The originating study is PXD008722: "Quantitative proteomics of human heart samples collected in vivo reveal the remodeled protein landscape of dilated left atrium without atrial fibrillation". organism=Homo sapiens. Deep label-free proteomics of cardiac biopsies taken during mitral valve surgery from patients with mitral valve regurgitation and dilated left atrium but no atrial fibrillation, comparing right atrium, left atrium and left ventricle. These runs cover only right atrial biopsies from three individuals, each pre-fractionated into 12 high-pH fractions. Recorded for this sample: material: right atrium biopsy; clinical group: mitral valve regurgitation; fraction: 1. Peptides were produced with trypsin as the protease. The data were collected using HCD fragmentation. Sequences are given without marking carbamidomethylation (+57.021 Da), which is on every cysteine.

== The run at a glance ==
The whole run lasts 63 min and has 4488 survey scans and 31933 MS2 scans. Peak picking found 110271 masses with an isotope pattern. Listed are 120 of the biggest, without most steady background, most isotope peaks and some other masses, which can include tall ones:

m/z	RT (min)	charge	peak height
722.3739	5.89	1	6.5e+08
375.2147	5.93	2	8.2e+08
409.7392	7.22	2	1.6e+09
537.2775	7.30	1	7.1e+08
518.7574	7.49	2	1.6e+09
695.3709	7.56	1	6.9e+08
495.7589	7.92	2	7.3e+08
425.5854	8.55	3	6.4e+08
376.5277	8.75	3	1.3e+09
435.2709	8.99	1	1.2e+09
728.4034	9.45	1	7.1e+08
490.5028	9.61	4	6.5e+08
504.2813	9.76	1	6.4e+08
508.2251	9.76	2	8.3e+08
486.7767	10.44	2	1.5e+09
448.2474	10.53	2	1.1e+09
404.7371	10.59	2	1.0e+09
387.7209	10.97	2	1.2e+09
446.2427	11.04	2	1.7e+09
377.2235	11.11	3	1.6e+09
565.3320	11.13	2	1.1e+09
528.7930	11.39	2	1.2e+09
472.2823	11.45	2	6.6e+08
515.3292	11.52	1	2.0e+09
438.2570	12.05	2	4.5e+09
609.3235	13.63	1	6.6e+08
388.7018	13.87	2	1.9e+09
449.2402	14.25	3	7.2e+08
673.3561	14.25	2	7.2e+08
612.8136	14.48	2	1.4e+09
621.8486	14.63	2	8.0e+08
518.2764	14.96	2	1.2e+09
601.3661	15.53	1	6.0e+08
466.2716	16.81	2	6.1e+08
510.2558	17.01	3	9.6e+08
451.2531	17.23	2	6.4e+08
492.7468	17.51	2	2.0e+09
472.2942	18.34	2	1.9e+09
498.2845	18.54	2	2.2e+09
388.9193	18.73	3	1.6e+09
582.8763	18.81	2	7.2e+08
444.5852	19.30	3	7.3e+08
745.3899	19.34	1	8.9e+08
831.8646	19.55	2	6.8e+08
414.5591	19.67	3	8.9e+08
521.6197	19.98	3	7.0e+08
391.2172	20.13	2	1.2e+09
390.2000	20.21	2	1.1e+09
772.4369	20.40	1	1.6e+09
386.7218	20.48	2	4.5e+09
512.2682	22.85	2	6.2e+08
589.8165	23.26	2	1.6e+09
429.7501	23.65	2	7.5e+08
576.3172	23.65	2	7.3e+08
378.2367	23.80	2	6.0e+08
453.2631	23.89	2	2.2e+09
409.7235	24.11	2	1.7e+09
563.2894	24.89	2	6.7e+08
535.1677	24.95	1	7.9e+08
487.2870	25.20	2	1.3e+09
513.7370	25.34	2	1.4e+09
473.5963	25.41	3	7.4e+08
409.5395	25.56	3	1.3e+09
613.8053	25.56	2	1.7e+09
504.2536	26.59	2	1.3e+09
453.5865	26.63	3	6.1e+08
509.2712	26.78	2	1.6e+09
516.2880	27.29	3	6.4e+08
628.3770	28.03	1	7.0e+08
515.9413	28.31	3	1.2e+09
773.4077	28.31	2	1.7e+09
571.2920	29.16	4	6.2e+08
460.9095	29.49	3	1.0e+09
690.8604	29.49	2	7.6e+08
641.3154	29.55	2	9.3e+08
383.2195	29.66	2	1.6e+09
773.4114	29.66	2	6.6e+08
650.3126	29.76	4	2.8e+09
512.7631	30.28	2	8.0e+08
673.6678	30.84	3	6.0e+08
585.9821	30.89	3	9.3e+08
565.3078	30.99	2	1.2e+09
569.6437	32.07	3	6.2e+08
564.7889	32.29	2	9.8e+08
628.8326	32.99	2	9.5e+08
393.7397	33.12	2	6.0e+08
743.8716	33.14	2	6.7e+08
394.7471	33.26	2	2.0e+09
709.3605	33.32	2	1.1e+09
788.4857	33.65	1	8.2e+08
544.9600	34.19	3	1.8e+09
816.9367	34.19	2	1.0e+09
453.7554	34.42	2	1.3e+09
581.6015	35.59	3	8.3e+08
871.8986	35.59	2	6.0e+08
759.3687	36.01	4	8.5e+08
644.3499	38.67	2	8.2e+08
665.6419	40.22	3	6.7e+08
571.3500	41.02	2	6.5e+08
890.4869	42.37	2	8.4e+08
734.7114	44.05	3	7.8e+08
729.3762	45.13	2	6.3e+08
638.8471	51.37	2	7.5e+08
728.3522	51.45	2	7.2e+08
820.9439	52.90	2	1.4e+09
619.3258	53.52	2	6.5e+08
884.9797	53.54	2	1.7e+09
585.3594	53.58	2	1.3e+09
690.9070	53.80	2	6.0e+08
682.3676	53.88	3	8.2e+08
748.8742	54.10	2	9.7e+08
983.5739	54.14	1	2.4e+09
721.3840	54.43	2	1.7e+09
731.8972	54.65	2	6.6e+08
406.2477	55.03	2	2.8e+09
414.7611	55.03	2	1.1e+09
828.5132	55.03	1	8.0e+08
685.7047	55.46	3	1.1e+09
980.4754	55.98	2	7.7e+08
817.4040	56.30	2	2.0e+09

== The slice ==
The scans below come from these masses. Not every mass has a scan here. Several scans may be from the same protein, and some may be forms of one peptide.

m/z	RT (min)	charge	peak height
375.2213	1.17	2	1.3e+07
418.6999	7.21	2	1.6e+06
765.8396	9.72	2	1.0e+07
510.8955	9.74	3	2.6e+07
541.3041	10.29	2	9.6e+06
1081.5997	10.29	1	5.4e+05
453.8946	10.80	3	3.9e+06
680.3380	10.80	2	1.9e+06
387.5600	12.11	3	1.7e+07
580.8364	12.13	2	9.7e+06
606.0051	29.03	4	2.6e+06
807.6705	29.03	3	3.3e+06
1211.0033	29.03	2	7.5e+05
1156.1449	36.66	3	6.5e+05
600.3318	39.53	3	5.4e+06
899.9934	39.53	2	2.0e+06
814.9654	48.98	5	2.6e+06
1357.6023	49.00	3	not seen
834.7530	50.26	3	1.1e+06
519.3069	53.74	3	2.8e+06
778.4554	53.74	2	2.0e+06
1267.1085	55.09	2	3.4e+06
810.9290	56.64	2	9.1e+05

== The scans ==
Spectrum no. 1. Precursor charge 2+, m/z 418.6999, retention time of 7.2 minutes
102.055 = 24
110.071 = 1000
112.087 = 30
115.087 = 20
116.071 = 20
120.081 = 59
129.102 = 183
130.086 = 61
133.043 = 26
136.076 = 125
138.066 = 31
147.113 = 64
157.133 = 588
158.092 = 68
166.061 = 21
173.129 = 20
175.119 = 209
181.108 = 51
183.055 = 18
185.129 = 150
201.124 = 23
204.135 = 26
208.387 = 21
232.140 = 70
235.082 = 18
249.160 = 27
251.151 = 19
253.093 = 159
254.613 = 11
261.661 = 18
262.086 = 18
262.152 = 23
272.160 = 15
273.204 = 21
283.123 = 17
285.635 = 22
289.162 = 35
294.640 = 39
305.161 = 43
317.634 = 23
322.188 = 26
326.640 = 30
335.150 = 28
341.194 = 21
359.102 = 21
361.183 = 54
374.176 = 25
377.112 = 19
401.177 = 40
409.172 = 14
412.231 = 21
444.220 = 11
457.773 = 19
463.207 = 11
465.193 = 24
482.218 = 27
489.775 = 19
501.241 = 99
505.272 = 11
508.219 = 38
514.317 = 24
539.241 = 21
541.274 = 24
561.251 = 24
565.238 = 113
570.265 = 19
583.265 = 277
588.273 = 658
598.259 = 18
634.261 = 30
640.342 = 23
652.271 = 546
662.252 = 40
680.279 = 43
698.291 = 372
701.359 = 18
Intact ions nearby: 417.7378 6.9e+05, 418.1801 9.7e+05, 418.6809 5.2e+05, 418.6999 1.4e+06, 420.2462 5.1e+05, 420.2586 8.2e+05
Suggested sequence: ALSGM[+15.9949]EGR
Certainty: firm
From: Troponin I, cardiac muscle (TNNI3, P19429)
Matched peaks: 102.06 is E immonium; 112.09 is R-NH3 immonium; 157.13 is a2; 158.09 is y1-NH3; 175.12 is y1; 185.13 is b2; 232.14 is y2; 254.61 is y4²⁺; 272.16 is b3; 283.12 is y5²⁺; 294.64 is y6-CH4SO²⁺; 317.63 is y6-H2O²⁺; 326.64 is y6²⁺; 361.18 is y3; 374.18 is y7-H2O²⁺; 444.22 is y4-CH4SO; 501.24 is y5-CH4SO; 508.22 is y4; 565.24 is y5; 588.27 is y6-CH4SO; 634.26 is y6-H2O; 652.27 is y6; 701.36 is y7-CH4SO

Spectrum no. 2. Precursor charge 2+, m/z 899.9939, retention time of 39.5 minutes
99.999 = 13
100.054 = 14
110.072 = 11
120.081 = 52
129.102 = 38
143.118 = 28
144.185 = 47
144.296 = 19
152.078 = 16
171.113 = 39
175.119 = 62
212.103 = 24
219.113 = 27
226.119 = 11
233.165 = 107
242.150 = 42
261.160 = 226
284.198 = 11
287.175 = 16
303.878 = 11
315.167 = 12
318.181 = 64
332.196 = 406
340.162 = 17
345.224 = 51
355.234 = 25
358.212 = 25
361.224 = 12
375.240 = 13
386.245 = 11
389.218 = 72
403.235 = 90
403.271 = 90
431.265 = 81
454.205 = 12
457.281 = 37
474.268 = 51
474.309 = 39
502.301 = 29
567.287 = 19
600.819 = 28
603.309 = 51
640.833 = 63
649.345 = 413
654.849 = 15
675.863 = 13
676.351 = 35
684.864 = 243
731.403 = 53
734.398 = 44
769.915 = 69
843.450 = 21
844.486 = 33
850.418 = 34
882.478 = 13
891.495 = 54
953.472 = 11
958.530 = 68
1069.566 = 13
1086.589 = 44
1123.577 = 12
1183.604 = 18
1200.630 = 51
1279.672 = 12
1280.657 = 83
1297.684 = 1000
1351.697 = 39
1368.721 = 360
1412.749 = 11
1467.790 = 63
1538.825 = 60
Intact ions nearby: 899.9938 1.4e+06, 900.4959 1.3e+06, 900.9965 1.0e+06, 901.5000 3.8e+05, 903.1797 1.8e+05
Suggested sequence: LFAVAPNQNLKEQ[+0.9840]GLR
Certainty: firm
From: Collagen alpha-2(VI) chain (COL6A2, P12110)
Matched peaks: 120.08 is F immonium; 143.12 is internal AV-CO; 171.11 is internal AV; 175.12 is y1; 212.10 is internal PN; 219.11 is internal FA; 233.17 is a2; 242.15 is internal AVA; 261.16 is b2; 318.18 is internal FAV; 332.20 is b3; 340.16 is internal PNQ; 345.22 is y3; 389.22 is internal FAVA; 403.27 is a4; 431.27 is b4; 454.21 is internal PNQN; 474.27 is y4; 474.31 is a5; 502.30 is b5; 567.29 is internal PNQNL; 600.82 is y10²⁺; 603.31 is y5; 640.83 is y11-NH3²⁺; 649.35 is y11²⁺; 654.85 is b12-NH3²⁺; 675.86 is y12-H2O²⁺; 676.35 is y12-NH3²⁺; 684.86 is y12²⁺; 731.40 is y6; 734.40 is y13²⁺; 769.92 is y14²⁺; 843.45 is y15²⁺; 844.49 is y7; 958.53 is y8; 1069.57 is y9-NH3; 1086.59 is y9; 1183.60 is y10-NH3; 1200.63 is y10; 1279.67 is y11-H2O; 1280.66 is y11-NH3; 1297.68 is y11; 1351.70 is y12-NH3; 1368.72 is y12; 1467.79 is y13; 1538.83 is y14

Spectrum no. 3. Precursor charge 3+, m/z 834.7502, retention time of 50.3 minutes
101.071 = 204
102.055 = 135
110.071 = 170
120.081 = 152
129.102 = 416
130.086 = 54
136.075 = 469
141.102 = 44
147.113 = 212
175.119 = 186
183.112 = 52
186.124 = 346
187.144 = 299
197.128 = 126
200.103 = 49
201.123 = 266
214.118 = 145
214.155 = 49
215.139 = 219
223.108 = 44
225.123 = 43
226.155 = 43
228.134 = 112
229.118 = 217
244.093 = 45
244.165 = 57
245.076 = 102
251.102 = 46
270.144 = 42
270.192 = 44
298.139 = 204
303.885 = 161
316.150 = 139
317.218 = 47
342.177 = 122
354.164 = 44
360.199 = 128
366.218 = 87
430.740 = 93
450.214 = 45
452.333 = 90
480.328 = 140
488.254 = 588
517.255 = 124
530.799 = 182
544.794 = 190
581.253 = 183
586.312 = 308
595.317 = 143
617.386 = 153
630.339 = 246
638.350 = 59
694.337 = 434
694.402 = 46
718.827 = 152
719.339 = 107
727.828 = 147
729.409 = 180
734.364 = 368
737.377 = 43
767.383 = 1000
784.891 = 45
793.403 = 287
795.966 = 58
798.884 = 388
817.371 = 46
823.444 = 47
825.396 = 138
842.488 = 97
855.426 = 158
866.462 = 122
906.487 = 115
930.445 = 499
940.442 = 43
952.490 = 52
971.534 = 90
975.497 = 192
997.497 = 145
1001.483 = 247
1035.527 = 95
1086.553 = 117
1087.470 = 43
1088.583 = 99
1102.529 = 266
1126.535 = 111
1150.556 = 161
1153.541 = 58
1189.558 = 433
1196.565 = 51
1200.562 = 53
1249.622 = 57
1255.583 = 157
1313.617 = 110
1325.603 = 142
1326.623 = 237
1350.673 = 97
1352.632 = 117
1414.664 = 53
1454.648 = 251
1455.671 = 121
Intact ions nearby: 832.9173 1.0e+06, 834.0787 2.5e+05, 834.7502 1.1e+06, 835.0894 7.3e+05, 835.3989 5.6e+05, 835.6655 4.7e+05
Suggested sequence: RIPIHNEDITYDELVLMM[+15.9949]QR
Certainty: good
Not ruled out: RIPIHNEDITYDELVLM[+15.9949]MQR - speculative
The site of the modification is ambiguous.
From: Protein TFG (TFG, Q92734)
Matched peaks for the first candidate: 101.07 is Q immonium; 102.06 is E immonium; 110.07 is H immonium; 136.08 is Y immonium; 175.12 is y1; 270.19 is b2; 366.22 is b6²⁺; 430.74 is b7²⁺; 450.21 is y3; 452.33 is a4; 480.33 is b4; 488.25 is b8²⁺; 517.26 is y4-CH4SO; 544.79 is b9²⁺; 581.25 is y4; 586.31 is b10-H2O²⁺; 595.32 is b10²⁺; 617.39 is b5; 630.34 is y5-CH4SO; 694.34 is y5; 729.41 is y6-CH4SO; 734.36 is b12²⁺; 793.40 is y6; 798.88 is b13²⁺; 842.49 is y7-CH4SO; 855.43 is b14²⁺; 906.49 is y7; 952.49 is b16-H2O²⁺; 971.53 is y8-CH4SO; 975.50 is b8; 1035.53 is y8; 1086.55 is y9-CH4SO; 1088.58 is b9; 1150.56 is y9; 1249.62 is y10-CH4SO; 1313.62 is y10; 1350.67 is y11-CH4SO; 1414.66 is y11

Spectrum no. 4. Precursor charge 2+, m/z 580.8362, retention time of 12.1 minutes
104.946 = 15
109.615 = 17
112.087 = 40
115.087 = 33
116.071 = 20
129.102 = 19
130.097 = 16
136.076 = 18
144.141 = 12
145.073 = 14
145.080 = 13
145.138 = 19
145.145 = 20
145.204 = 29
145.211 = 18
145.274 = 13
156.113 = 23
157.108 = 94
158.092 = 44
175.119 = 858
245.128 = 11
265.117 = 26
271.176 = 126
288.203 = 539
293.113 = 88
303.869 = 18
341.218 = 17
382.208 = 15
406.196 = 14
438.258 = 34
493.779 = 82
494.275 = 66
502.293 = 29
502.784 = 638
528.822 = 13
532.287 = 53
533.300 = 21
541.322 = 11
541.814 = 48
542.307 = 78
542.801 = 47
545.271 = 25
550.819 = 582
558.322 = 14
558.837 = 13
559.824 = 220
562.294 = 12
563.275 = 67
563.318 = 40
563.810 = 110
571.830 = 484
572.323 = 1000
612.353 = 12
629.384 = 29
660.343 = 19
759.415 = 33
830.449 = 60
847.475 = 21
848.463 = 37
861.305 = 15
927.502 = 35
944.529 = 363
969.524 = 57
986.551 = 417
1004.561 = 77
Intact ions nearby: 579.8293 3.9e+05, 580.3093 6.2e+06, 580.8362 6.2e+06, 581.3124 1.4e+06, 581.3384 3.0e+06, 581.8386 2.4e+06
Suggested sequence: RFVEQVARR
Certainty: firm
From: Collagen alpha-2(VI) chain (COL6A2, P12110)
Matched peaks: 112.09 is R-NH3 immonium; 157.11 is y1-H2O; 158.09 is y1-NH3; 175.12 is y1; 493.78 is b8²⁺; 494.28 is y8-NH3²⁺; 502.78 is y8²⁺; 532.29 is b4; 571.83 is p-H2O²⁺; 572.32 is p-NH3²⁺; 612.35 is y5-NH3; 629.38 is y5; 660.34 is b5; 759.42 is b6; 830.45 is b7; 969.52 is b8-NH3; 986.55 is b8; 1004.56 is y8

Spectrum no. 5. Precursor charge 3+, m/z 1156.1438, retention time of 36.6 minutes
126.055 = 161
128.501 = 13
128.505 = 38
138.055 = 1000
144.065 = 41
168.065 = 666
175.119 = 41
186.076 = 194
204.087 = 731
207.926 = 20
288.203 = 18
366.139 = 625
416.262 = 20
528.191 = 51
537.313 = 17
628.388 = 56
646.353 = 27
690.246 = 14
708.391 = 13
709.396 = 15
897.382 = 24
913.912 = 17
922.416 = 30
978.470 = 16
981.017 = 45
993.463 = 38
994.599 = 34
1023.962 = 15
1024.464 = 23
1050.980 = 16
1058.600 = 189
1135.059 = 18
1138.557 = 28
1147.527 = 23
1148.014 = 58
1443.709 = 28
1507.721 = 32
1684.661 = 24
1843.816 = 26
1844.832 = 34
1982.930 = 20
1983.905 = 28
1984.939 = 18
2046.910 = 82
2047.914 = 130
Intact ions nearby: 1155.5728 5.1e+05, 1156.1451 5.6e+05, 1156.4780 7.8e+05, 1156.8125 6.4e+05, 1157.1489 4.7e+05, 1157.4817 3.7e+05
Suggested sequence: GTFTDCALAN[+1622.5816]M[+15.9949]TEQIR
Certainty: good
From: Collagen alpha-2(VI) chain (COL6A2, P12110)
Matched peaks: 138.06 is ox HexNAc fragment; 144.07 is ox HexNAc fragment; 168.07 is ox HexNAc-2H2O; 175.12 is y1; 186.08 is ox HexNAc-H2O; 204.09 is ox HexNAc; 288.20 is y2; 366.14 is ox HexHexNAc; 416.26 is y3; 528.19 is ox Hex2HexNAc; 646.35 is y5; 922.42 is Y0²⁺; 978.47 is y8; 1023.96 is Y1²⁺; 1024.46 is Y1²⁺ M+1; 2046.91 is Y1; 2047.91 is Y1 M+1

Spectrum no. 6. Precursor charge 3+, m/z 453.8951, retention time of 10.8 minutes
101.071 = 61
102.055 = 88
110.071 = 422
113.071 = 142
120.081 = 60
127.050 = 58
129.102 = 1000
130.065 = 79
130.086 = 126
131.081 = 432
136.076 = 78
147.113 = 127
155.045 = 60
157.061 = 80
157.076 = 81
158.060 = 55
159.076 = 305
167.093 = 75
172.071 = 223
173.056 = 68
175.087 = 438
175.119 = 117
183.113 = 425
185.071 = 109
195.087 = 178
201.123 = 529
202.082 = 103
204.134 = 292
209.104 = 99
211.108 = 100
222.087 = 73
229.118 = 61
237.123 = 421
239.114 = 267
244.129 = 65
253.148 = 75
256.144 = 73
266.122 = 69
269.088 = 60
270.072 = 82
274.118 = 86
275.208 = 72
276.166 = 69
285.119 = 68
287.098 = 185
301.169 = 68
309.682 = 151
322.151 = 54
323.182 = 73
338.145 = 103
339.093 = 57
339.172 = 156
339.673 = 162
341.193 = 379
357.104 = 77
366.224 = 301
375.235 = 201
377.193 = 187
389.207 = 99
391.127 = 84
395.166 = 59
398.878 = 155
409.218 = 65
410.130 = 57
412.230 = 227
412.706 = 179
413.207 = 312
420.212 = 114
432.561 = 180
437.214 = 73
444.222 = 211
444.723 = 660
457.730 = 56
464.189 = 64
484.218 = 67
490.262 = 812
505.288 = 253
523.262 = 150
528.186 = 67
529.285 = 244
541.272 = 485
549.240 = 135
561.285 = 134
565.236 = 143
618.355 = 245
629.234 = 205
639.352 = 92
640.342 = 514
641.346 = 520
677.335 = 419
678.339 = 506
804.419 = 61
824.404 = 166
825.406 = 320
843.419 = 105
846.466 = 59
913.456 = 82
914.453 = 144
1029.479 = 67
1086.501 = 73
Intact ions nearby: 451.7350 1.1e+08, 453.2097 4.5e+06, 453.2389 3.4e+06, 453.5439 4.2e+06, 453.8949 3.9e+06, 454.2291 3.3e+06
Suggested sequence: THM[+15.9949]QDLKDVTR
Certainty: firm
From: Septin-4 (SEPTIN4, O43236)
Matched peaks: 101.07 is Q immonium; 110.07 is H immonium; 175.12 is y1; 237.12 is y4-NH3²⁺; 239.11 is b2; 276.17 is y2; 301.17 is y5-NH3²⁺; 309.68 is y5²⁺; 322.15 is b3-CH4SO; 366.22 is y6²⁺; 375.24 is y3; 420.21 is y10³⁺; 432.56 is p-CH4SO³⁺; 484.22 is b8-H2O²⁺; 490.26 is y4; 529.29 is y9-CH4SO²⁺; 561.29 is y9²⁺; 565.24 is b5-CH4SO; 618.36 is y5; 629.23 is b5; 846.47 is y7

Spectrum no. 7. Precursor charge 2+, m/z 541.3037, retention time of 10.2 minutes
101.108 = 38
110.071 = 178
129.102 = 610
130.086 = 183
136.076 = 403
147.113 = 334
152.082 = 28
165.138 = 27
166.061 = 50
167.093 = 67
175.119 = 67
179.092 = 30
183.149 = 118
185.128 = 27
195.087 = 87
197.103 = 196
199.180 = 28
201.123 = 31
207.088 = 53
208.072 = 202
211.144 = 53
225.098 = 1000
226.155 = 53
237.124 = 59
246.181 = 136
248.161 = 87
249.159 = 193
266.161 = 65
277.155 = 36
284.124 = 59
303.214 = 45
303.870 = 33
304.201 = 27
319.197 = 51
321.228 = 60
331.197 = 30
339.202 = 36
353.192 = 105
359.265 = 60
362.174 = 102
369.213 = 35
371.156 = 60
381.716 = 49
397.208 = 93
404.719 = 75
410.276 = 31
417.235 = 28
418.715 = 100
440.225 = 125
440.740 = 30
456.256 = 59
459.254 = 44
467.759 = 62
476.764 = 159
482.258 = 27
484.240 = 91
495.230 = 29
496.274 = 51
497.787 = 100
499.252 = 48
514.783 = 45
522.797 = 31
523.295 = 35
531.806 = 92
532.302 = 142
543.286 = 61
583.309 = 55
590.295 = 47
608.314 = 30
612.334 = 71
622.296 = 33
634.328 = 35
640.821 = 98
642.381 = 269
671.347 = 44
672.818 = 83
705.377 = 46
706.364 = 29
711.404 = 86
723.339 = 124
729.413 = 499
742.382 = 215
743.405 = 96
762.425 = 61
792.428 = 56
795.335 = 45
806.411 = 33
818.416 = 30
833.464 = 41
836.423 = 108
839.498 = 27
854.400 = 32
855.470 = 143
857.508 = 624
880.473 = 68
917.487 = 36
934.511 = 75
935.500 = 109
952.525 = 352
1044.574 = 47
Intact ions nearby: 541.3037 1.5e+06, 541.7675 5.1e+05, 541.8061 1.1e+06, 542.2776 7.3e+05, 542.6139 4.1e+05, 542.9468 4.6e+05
Suggested sequence: SHKSPADIVK
Certainty: firm
From: Calcium-binding protein 39 (CAB39, Q9Y376)
Matched peaks: 101.11 is K immonium; 110.07 is H immonium; 129.10 is y1-H2O; 130.09 is y1-NH3; 147.11 is y1; 197.10 is a2; 207.09 is b2-H2O; 225.10 is b2; 246.18 is y2; 266.16 is internal HK; 284.12 is internal PAD; 353.19 is b3; 359.27 is y3; 362.17 is b7²⁺; 371.16 is internal SPAD; 397.21 is internal PADI; 418.72 is b8²⁺; 440.23 is b4; 496.27 is internal PADIV; 497.79 is y9²⁺; 532.30 is p-H2O²⁺; 608.31 is b6; 642.38 is y6; 711.40 is y7-H2O; 723.34 is b7; 729.41 is y7; 818.42 is b8-H2O; 836.42 is b8; 839.50 is y8-H2O; 857.51 is y8; 917.49 is b9-H2O; 935.50 is b9

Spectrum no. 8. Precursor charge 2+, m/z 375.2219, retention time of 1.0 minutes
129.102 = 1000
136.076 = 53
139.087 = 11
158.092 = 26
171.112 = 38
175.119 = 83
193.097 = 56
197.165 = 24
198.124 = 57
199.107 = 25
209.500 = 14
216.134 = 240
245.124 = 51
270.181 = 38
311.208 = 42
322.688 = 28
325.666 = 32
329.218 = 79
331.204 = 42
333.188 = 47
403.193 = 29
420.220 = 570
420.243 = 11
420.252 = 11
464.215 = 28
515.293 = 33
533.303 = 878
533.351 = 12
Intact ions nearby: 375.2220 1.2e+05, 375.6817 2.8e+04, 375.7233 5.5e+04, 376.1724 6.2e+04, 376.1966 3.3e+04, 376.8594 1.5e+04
Suggested sequence: SKISASR as its M+1 isotope
Certainty: firm
From: Troponin I, cardiac muscle (TNNI3, P19429)
Matched peaks: 158.09 is y1-NH3; 175.12 is y1; 198.12 is b2-H2O; 199.11 is b2-NH3; 216.13 is b2; 245.12 is y2-NH3; 311.21 is b3-H2O; 322.69 is y6-NH3²⁺; 329.22 is b3; 331.20 is y6²⁺; 333.19 is y3; 403.19 is y4-NH3; 420.22 is y4; 515.29 is y5-H2O; 533.30 is y5

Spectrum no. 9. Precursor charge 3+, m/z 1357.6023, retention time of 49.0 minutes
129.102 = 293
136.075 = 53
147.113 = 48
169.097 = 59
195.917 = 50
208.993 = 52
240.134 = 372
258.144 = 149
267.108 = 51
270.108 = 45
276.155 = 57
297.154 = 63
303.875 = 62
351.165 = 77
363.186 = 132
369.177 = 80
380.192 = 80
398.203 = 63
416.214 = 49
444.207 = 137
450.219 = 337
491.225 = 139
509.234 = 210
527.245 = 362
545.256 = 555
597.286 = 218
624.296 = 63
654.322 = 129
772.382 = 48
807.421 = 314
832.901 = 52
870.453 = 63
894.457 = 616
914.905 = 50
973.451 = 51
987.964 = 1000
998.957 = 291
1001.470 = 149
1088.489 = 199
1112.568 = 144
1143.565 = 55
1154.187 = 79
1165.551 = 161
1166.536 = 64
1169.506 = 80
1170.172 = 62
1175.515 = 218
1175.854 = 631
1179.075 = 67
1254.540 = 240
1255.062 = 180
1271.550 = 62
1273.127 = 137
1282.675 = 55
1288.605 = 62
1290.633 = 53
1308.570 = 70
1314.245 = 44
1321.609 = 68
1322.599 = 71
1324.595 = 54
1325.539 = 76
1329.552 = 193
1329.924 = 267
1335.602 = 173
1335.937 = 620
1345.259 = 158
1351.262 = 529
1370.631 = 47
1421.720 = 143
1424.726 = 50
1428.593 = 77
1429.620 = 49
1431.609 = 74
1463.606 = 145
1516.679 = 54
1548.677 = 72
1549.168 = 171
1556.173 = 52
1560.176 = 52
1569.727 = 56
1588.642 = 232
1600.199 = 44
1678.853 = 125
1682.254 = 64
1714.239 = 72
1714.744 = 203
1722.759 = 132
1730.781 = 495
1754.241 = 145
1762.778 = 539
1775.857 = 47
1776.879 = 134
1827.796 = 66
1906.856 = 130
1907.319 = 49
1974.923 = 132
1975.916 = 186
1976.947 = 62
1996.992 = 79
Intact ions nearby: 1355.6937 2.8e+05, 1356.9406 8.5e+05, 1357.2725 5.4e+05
Suggested sequence: EKGTEPPFSGIYLN[+0.9840]NKEAGM[+15.9949]YHCVCCDSPLFSSEK as its M+2 isotope
Certainty: tentative
Not ruled out: EKGTEPPFSGIYLNN[+0.9840]KEAGM[+15.9949]YHCVCCDSPLFSSEK as its M+2 isotope - tentative
From: Methionine-R-sulfoxide reductase B2, mitochondrial (MSRB2, Q9Y3D2)
Matched peaks for the first candidate: 129.10 is y1-H2O; 136.08 is Y immonium; 147.11 is y1; 240.13 is b2-H2O; 258.14 is b2; 276.16 is y2; 297.15 is b3-H2O; 363.19 is y3; 398.20 is b4-H2O; 416.21 is b4; 450.22 is y4; 527.25 is b5-H2O; 545.26 is b5; 597.29 is y5; 624.30 is b6-H2O; 807.42 is y7; 894.46 is y8; 973.45 is b9; 1143.57 is b11; 1169.51 is y10; 1288.61 is b12-H2O; 1325.54 is y22²⁺; 1329.55 is y11; 1335.60 is p-CH4SO³⁺; 1335.94 is p-CH4SO³⁺ M+1; 1351.26 is p-NH3³⁺; 1370.63 is b24²⁺; 1428.59 is y12; 1431.61 is y24-CH4SO²⁺; 1463.61 is y24²⁺; 1548.68 is y26²⁺; 1549.17 is y26²⁺ M+1; 1588.64 is y13; 1714.24 is y29²⁺; 1714.74 is y29²⁺ M+1; 1754.24 is y30-NH3²⁺; 1762.78 is y30²⁺; 1776.88 is b16; 1976.95 is b18

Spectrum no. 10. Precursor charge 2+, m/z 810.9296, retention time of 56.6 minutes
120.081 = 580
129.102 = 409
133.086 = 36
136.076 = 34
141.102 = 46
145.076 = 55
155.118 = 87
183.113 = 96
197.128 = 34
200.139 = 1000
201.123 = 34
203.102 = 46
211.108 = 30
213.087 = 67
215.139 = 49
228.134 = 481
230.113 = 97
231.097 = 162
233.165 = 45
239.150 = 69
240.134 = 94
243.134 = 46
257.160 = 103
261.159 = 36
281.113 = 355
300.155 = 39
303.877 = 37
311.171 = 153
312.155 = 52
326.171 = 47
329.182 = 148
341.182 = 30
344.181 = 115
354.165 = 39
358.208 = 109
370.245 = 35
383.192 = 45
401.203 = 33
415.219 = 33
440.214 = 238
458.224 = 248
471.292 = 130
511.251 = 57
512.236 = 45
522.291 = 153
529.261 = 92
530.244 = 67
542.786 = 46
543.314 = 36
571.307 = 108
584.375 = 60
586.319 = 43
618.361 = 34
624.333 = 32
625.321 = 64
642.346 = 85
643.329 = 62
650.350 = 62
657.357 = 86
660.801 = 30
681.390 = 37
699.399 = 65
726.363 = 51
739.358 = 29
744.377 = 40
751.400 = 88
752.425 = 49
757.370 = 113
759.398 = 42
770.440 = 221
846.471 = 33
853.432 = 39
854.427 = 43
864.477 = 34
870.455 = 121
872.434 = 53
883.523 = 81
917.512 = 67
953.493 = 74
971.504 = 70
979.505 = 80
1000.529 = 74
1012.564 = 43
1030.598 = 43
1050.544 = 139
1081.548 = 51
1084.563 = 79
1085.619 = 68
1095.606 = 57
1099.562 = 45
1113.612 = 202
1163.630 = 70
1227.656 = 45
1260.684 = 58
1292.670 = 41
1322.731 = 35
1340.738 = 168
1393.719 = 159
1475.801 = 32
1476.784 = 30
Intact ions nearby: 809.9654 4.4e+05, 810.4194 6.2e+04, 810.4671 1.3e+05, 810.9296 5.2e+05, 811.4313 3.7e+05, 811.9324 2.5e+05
Suggested sequence: NITEIADLTQKIFD
Certainty: firm
From: Troponin I, cardiac muscle (TNNI3, P19429)
Matched peaks: 120.08 is F immonium; 197.13 is internal IT-H2O; 200.14 is a2; 203.10 is internal TE-CO; 211.11 is b2-NH3; 213.09 is internal TE-H2O; 215.14 is internal IT; 228.13 is b2; 230.11 is internal TQ; 231.10 is internal TE; 233.17 is internal IF-CO; 243.13 is internal EI; 257.16 is internal QK; 261.16 is internal IF; 281.11 is y2; 300.16 is internal IAD; 311.17 is b3-H2O; 312.16 is b3-NH3; 326.17 is internal ITE-H2O; 329.18 is b3; 344.18 is internal ITE; 358.21 is internal TQK; 370.25 is internal QKI; 401.20 is internal ADLT; 415.22 is internal TEIA; 440.21 is b4-H2O; 458.22 is b4; 471.29 is internal LTQK; 522.29 is y4; 543.31 is a5; 571.31 is b5; 624.33 is b6-H2O; 625.32 is b6-NH3; 642.35 is b6; 650.35 is y5; 739.36 is b7-H2O; 751.40 is y6; 757.37 is b7; 846.47 is y7-H2O; 853.43 is b8-NH3; 864.48 is y7; 870.46 is b8; 953.49 is b9-H2O; 971.50 is b9; 979.51 is y8; 1050.54 is y9; 1081.55 is b10-H2O; 1099.56 is b10; 1163.63 is y10; 1227.66 is b11; 1292.67 is y11; 1322.73 is b12-H2O; 1340.74 is b12; 1393.72 is y12

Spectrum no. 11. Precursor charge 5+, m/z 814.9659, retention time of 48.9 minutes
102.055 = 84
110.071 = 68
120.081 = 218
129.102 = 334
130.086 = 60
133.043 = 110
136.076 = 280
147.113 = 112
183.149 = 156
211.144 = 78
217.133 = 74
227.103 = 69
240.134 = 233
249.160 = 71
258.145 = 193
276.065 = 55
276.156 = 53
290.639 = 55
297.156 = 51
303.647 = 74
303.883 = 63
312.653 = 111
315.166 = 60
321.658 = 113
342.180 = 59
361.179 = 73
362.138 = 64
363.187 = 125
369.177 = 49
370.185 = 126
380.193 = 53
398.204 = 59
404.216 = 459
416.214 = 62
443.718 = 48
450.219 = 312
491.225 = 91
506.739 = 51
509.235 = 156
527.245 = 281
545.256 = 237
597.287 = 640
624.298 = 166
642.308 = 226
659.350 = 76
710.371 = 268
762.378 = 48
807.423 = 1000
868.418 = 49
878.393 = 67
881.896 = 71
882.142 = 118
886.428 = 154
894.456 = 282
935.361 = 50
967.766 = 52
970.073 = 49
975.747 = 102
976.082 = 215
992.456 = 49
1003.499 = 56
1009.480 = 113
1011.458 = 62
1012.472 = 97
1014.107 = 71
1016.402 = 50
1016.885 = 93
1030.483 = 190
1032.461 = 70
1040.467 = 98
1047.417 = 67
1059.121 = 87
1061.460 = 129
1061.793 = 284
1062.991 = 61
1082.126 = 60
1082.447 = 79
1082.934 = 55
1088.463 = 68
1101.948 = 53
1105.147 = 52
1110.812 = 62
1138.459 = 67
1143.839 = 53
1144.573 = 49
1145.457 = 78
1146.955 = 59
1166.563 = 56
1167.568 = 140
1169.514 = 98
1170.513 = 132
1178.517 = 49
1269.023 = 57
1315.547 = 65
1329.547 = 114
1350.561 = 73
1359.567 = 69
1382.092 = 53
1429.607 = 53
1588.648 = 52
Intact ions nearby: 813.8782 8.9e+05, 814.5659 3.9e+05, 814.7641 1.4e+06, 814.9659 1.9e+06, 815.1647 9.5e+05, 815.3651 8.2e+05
Suggested sequence: EKGTEPPFSGIYLNNKEAGM[+15.9949]YHCVCCDSPLFSSEK as its M+3 isotope
Certainty: good
From: Methionine-R-sulfoxide reductase B2, mitochondrial (MSRB2, Q9Y3D2)
Matched peaks: 102.06 is a1; 110.07 is H immonium; 120.08 is F immonium; 129.10 is y1-H2O; 130.09 is y1-NH3; 133.04 is C(cam) immonium; 136.08 is Y immonium; 147.11 is y1; 183.15 is internal PL-CO; 211.14 is internal PL; 227.10 is internal EP; 240.13 is b2-H2O; 258.15 is b2; 276.07 is internal CD; 276.16 is y2; 297.16 is b3-H2O; 312.65 is b6-H2O²⁺; 315.17 is b3; 321.66 is b6²⁺; 342.18 is internal PPF; 361.18 is b7-H2O²⁺; 363.19 is y3; 370.19 is b7²⁺; 398.20 is b4-H2O; 404.22 is y7²⁺; 416.21 is b4; 443.72 is b8²⁺; 450.22 is y4; 506.74 is b10-H2O²⁺; 527.25 is b5-H2O; 545.26 is b5; 597.29 is y5; 624.30 is b6-H2O; 642.31 is b6; 710.37 is y6; 807.42 is y7; 868.42 is b8-H2O; 886.43 is b8; 894.46 is y8; 975.75 is y24³⁺; 976.08 is y24³⁺ M+1; 992.46 is y9-NH3; 1009.48 is y9; 1012.47 is b10-H2O; 1030.48 is b10; 1061.46 is y27³⁺; 1061.79 is y27³⁺ M+1; 1146.96 is y19²⁺; 1169.51 is y10; 1170.51 is y10 M+1; 1329.55 is y11; 1588.65 is y13

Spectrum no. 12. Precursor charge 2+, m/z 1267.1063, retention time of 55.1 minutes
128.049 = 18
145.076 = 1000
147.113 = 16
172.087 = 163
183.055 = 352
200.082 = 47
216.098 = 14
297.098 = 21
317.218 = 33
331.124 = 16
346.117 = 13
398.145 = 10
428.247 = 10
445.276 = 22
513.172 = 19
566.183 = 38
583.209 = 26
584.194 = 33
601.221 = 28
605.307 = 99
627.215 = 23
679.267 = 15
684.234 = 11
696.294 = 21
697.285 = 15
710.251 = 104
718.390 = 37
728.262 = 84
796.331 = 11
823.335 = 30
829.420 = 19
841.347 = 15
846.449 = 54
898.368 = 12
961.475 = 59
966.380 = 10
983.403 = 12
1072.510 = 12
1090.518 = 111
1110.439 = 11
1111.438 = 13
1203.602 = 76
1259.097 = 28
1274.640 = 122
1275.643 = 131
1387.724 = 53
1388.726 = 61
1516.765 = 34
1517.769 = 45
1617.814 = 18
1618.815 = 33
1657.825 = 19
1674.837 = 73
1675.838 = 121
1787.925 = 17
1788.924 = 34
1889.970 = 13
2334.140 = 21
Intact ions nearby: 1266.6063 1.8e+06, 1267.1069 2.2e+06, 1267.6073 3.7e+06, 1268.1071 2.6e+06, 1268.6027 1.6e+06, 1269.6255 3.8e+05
Suggested sequence: unknown

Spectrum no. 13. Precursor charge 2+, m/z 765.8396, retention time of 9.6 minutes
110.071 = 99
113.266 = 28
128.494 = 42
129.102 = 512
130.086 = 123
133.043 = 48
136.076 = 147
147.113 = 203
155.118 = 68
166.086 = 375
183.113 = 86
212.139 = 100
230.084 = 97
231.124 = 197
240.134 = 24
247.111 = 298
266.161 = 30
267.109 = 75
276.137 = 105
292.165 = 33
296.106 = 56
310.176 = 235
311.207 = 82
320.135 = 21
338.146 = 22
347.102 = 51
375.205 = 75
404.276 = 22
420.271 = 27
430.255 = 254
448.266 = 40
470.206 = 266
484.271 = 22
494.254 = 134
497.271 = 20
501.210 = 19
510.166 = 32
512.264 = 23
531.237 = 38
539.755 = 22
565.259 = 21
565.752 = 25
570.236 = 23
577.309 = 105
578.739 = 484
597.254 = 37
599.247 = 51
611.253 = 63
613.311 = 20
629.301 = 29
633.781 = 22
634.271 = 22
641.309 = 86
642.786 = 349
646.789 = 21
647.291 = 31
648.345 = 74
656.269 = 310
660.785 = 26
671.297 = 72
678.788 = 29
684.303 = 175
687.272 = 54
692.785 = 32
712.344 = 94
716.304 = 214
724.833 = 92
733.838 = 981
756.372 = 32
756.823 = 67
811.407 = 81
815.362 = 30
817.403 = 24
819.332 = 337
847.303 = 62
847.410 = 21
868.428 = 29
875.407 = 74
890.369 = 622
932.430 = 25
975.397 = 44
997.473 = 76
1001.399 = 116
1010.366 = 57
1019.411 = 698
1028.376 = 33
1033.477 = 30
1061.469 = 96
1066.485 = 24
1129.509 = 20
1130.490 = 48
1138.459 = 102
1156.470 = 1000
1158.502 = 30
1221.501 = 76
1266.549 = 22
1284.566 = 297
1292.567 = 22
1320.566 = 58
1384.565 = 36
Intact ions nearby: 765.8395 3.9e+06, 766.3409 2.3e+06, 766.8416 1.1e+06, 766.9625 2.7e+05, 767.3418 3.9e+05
Suggested sequence: VM[+15.9949]KHEAYGECYK
Certainty: firm
From: Collagen alpha-2(VI) chain (COL6A2, P12110)
Matched peaks: 110.07 is H immonium; 129.10 is y1-H2O; 130.09 is y1-NH3; 133.04 is C(cam) immonium; 136.08 is Y immonium; 147.11 is y1; 183.11 is b2-CH4SO; 247.11 is b2; 266.16 is internal KH; 267.11 is internal HE; 276.14 is internal M[+15.9949]K; 292.17 is y2-H2O; 310.18 is y2; 311.21 is b3-CH4SO; 320.14 is internal HEA-H2O; 338.15 is internal HEA; 347.10 is internal GEC; 375.21 is b3; 448.27 is b4-CH4SO; 470.21 is y3; 484.27 is a4; 494.25 is b4-H2O; 501.21 is internal HEAY; 510.17 is internal YGEC; 512.26 is b4; 531.24 is b9²⁺; 577.31 is b5-CH4SO; 578.74 is y9²⁺; 599.25 is y4; 611.25 is b10²⁺; 613.31 is a5; 633.78 is y10-H2O²⁺; 634.27 is y10-NH3²⁺; 641.31 is b5; 642.79 is y10²⁺; 648.35 is b6-CH4SO; 656.27 is y5; 684.30 is y11-CH4SO²⁺; 692.79 is b11²⁺; 712.34 is b6; 716.30 is y11²⁺; 733.84 is p-CH4SO²⁺; 811.41 is b7-CH4SO; 819.33 is y6; 847.41 is a7; 868.43 is b8-CH4SO; 875.41 is b7; 890.37 is y7; 932.43 is b8; 997.47 is b9-CH4SO; 1001.40 is y8-H2O; 1019.41 is y8; 1033.48 is a9; 1061.47 is b9; 1138.46 is y9-H2O; 1156.47 is y9; 1221.50 is b10; 1266.55 is y10-H2O; 1284.57 is y10; 1320.57 is b11-CH4SO; 1384.57 is b11

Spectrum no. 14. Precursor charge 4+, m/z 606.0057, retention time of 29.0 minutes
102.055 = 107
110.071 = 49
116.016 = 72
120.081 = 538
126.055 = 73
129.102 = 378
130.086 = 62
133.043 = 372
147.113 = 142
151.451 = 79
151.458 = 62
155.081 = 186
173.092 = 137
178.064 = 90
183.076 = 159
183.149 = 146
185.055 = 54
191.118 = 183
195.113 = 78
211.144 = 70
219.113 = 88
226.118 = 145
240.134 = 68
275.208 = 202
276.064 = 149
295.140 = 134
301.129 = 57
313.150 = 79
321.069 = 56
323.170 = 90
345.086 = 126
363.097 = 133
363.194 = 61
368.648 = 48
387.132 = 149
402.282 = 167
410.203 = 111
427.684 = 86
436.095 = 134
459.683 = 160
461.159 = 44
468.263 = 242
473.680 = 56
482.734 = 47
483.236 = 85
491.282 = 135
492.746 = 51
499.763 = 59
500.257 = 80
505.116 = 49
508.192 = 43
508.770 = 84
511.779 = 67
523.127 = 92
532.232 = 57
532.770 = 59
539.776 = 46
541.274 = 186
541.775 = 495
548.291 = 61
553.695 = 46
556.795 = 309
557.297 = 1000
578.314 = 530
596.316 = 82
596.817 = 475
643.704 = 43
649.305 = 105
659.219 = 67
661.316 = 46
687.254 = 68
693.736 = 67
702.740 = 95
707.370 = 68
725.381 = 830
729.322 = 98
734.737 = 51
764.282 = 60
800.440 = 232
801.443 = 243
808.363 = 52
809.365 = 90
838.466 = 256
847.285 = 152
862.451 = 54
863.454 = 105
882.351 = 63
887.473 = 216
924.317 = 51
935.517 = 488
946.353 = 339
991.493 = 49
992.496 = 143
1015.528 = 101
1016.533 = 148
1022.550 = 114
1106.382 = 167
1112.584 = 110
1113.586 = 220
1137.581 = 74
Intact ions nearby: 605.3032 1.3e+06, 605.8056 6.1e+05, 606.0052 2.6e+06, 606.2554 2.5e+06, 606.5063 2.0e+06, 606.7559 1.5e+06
Suggested sequence: EAGM[+15.9949]YHCVCCDSPLFSSEKK
Certainty: firm
From: Methionine-R-sulfoxide reductase B2, mitochondrial (MSRB2, Q9Y3D2)
Matched peaks: 102.06 is a1; 110.07 is H immonium; 120.08 is F immonium; 129.10 is y1-H2O; 130.09 is y1-NH3; 133.04 is C(cam) immonium; 147.11 is y1; 173.09 is a2; 183.08 is b2-H2O; 275.21 is y2; 345.09 is internal CDS-H2O; 363.10 is internal CDS; 363.19 is y6²⁺; 387.13 is b4-H2O; 436.10 is internal CCD; 461.16 is internal YHC; 468.26 is y8²⁺; 473.68 is b8-H2O²⁺; 491.28 is y4; 511.78 is y9²⁺; 523.13 is internal CCDS; 553.70 is b9-H2O²⁺; 578.31 is y5; 649.31 is y11²⁺; 661.32 is internal PLFSSE; 687.25 is b6-H2O; 707.37 is y6-H2O; 725.38 is y6; 729.32 is y12²⁺; 734.74 is b12-H2O²⁺; 838.47 is y7; 847.29 is b7-H2O; 935.52 is y8; 946.35 is b8-H2O; 1022.55 is y9; 1106.38 is b9-H2O; 1137.58 is y10

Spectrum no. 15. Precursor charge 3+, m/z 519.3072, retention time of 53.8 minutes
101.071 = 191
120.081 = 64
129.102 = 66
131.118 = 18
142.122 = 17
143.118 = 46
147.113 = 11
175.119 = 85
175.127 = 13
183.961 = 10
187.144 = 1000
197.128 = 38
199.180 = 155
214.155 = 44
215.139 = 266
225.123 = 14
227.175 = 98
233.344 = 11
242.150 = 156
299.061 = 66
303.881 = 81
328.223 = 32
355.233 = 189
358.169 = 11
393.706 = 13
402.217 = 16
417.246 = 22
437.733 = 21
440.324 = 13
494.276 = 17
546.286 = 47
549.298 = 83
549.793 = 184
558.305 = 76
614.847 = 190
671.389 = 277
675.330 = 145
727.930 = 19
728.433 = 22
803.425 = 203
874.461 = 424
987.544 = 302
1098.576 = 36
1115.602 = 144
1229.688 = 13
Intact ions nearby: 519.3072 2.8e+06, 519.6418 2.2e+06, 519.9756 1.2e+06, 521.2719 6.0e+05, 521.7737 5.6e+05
Suggested sequence: TLLLQIAKQ[+0.9840]ELER
Certainty: firm
From: Troponin I, cardiac muscle (TNNI3, P19429)
Matched peaks: 101.07 is Q immonium; 175.12 is y1; 187.14 is a2; 197.13 is b2-H2O; 199.18 is internal LL-CO; 214.16 is internal LQ-CO; 215.14 is b2; 227.18 is internal LL; 242.15 is internal LQ; 328.22 is b3; 355.23 is internal LLQ; 393.71 is y6-NH3²⁺; 402.22 is y6²⁺; 417.25 is y3; 437.73 is y7²⁺; 494.28 is y8²⁺; 546.29 is y4; 549.30 is y9-H2O²⁺; 549.79 is y9-NH3²⁺; 558.31 is y9²⁺; 614.85 is y10²⁺; 671.39 is y11²⁺; 675.33 is y5; 727.93 is y12²⁺; 728.43 is y12²⁺ M+1; 803.43 is y6; 874.46 is y7; 987.54 is y8; 1098.58 is y9-NH3; 1115.60 is y9

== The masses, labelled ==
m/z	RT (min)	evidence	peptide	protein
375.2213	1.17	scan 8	SKISASR as its M+1 isotope	TNNI3
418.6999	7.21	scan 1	ALSGM[+15.9949]EGR	TNNI3
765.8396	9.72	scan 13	VM[+15.9949]KHEAYGECYK	COL6A2
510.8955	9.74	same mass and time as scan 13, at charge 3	VM[+15.9949]KHEAYGECYK	COL6A2
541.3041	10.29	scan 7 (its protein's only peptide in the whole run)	SHKSPADIVK	CAB39 (rests on one peptide)
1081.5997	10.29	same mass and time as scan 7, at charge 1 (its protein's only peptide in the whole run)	SHKSPADIVK	CAB39 (rests on one peptide)
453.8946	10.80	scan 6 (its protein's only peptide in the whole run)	THM[+15.9949]QDLKDVTR	SEPTIN4 (rests on one peptide)
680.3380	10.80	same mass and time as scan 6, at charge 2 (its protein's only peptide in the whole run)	THM[+15.9949]QDLKDVTR	SEPTIN4 (rests on one peptide)
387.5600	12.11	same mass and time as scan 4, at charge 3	RFVEQVARR	COL6A2
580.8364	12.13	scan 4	RFVEQVARR	COL6A2
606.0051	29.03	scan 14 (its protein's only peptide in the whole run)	EAGM[+15.9949]YHCVCCDSPLFSSEKK	MSRB2 (rests on one peptide)
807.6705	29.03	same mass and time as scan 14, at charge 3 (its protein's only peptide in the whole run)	EAGM[+15.9949]YHCVCCDSPLFSSEKK	MSRB2 (rests on one peptide)
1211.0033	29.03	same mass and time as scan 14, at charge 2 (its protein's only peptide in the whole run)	EAGM[+15.9949]YHCVCCDSPLFSSEKK	MSRB2 (rests on one peptide)
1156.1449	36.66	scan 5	GTFTDCALAN[+1622.5816]M[+15.9949]TEQIR	COL6A2
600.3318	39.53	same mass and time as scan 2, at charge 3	LFAVAPNQNLKEQ[+0.9840]GLR	COL6A2
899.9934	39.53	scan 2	LFAVAPNQNLKEQ[+0.9840]GLR	COL6A2
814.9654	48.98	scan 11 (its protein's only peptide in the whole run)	EKGTEPPFSGIYLNNKEAGM[+15.9949]YHCVCCDSPLFSSEK as its M+3 isotope	MSRB2 (rests on one peptide)
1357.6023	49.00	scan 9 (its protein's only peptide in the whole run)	EKGTEPPFSGIYLN[+0.9840]NKEAGM[+15.9949]YHCVCCDSPLFSSEK as its M+2 isotope (uncertain)	MSRB2 (rests on one peptide)
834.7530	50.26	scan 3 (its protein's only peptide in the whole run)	RIPIHNEDITYDELVLMM[+15.9949]QR (site uncertain)	TFG (rests on one peptide)
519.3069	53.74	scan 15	TLLLQIAKQ[+0.9840]ELER	TNNI3
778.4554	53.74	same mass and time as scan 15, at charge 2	TLLLQIAKQ[+0.9840]ELER	TNNI3
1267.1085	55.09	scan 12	no label	-
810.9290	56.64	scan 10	NITEIADLTQKIFD	TNNI3

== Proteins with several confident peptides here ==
- Scans 1, 8, 10 and 15: 4 peptides of Troponin I, cardiac muscle (TNNI3, P19429). These scans cover residues 39-45, 51-63, 121-134 and 197-204 of its 210 residues.
- Scans 2, 4, 5 and 13: 4 peptides of Collagen alpha-2(VI) chain (COL6A2, P12110). These scans cover residues 131-146, 187-202, 237-248 and 854-862 of its 1019 residues.
- Scans 9, 11 and 14: 2 peptides of Methionine-R-sulfoxide reductase B2, mitochondrial (MSRB2, Q9Y3D2). These scans cover residues 68-103 of its 182 residues.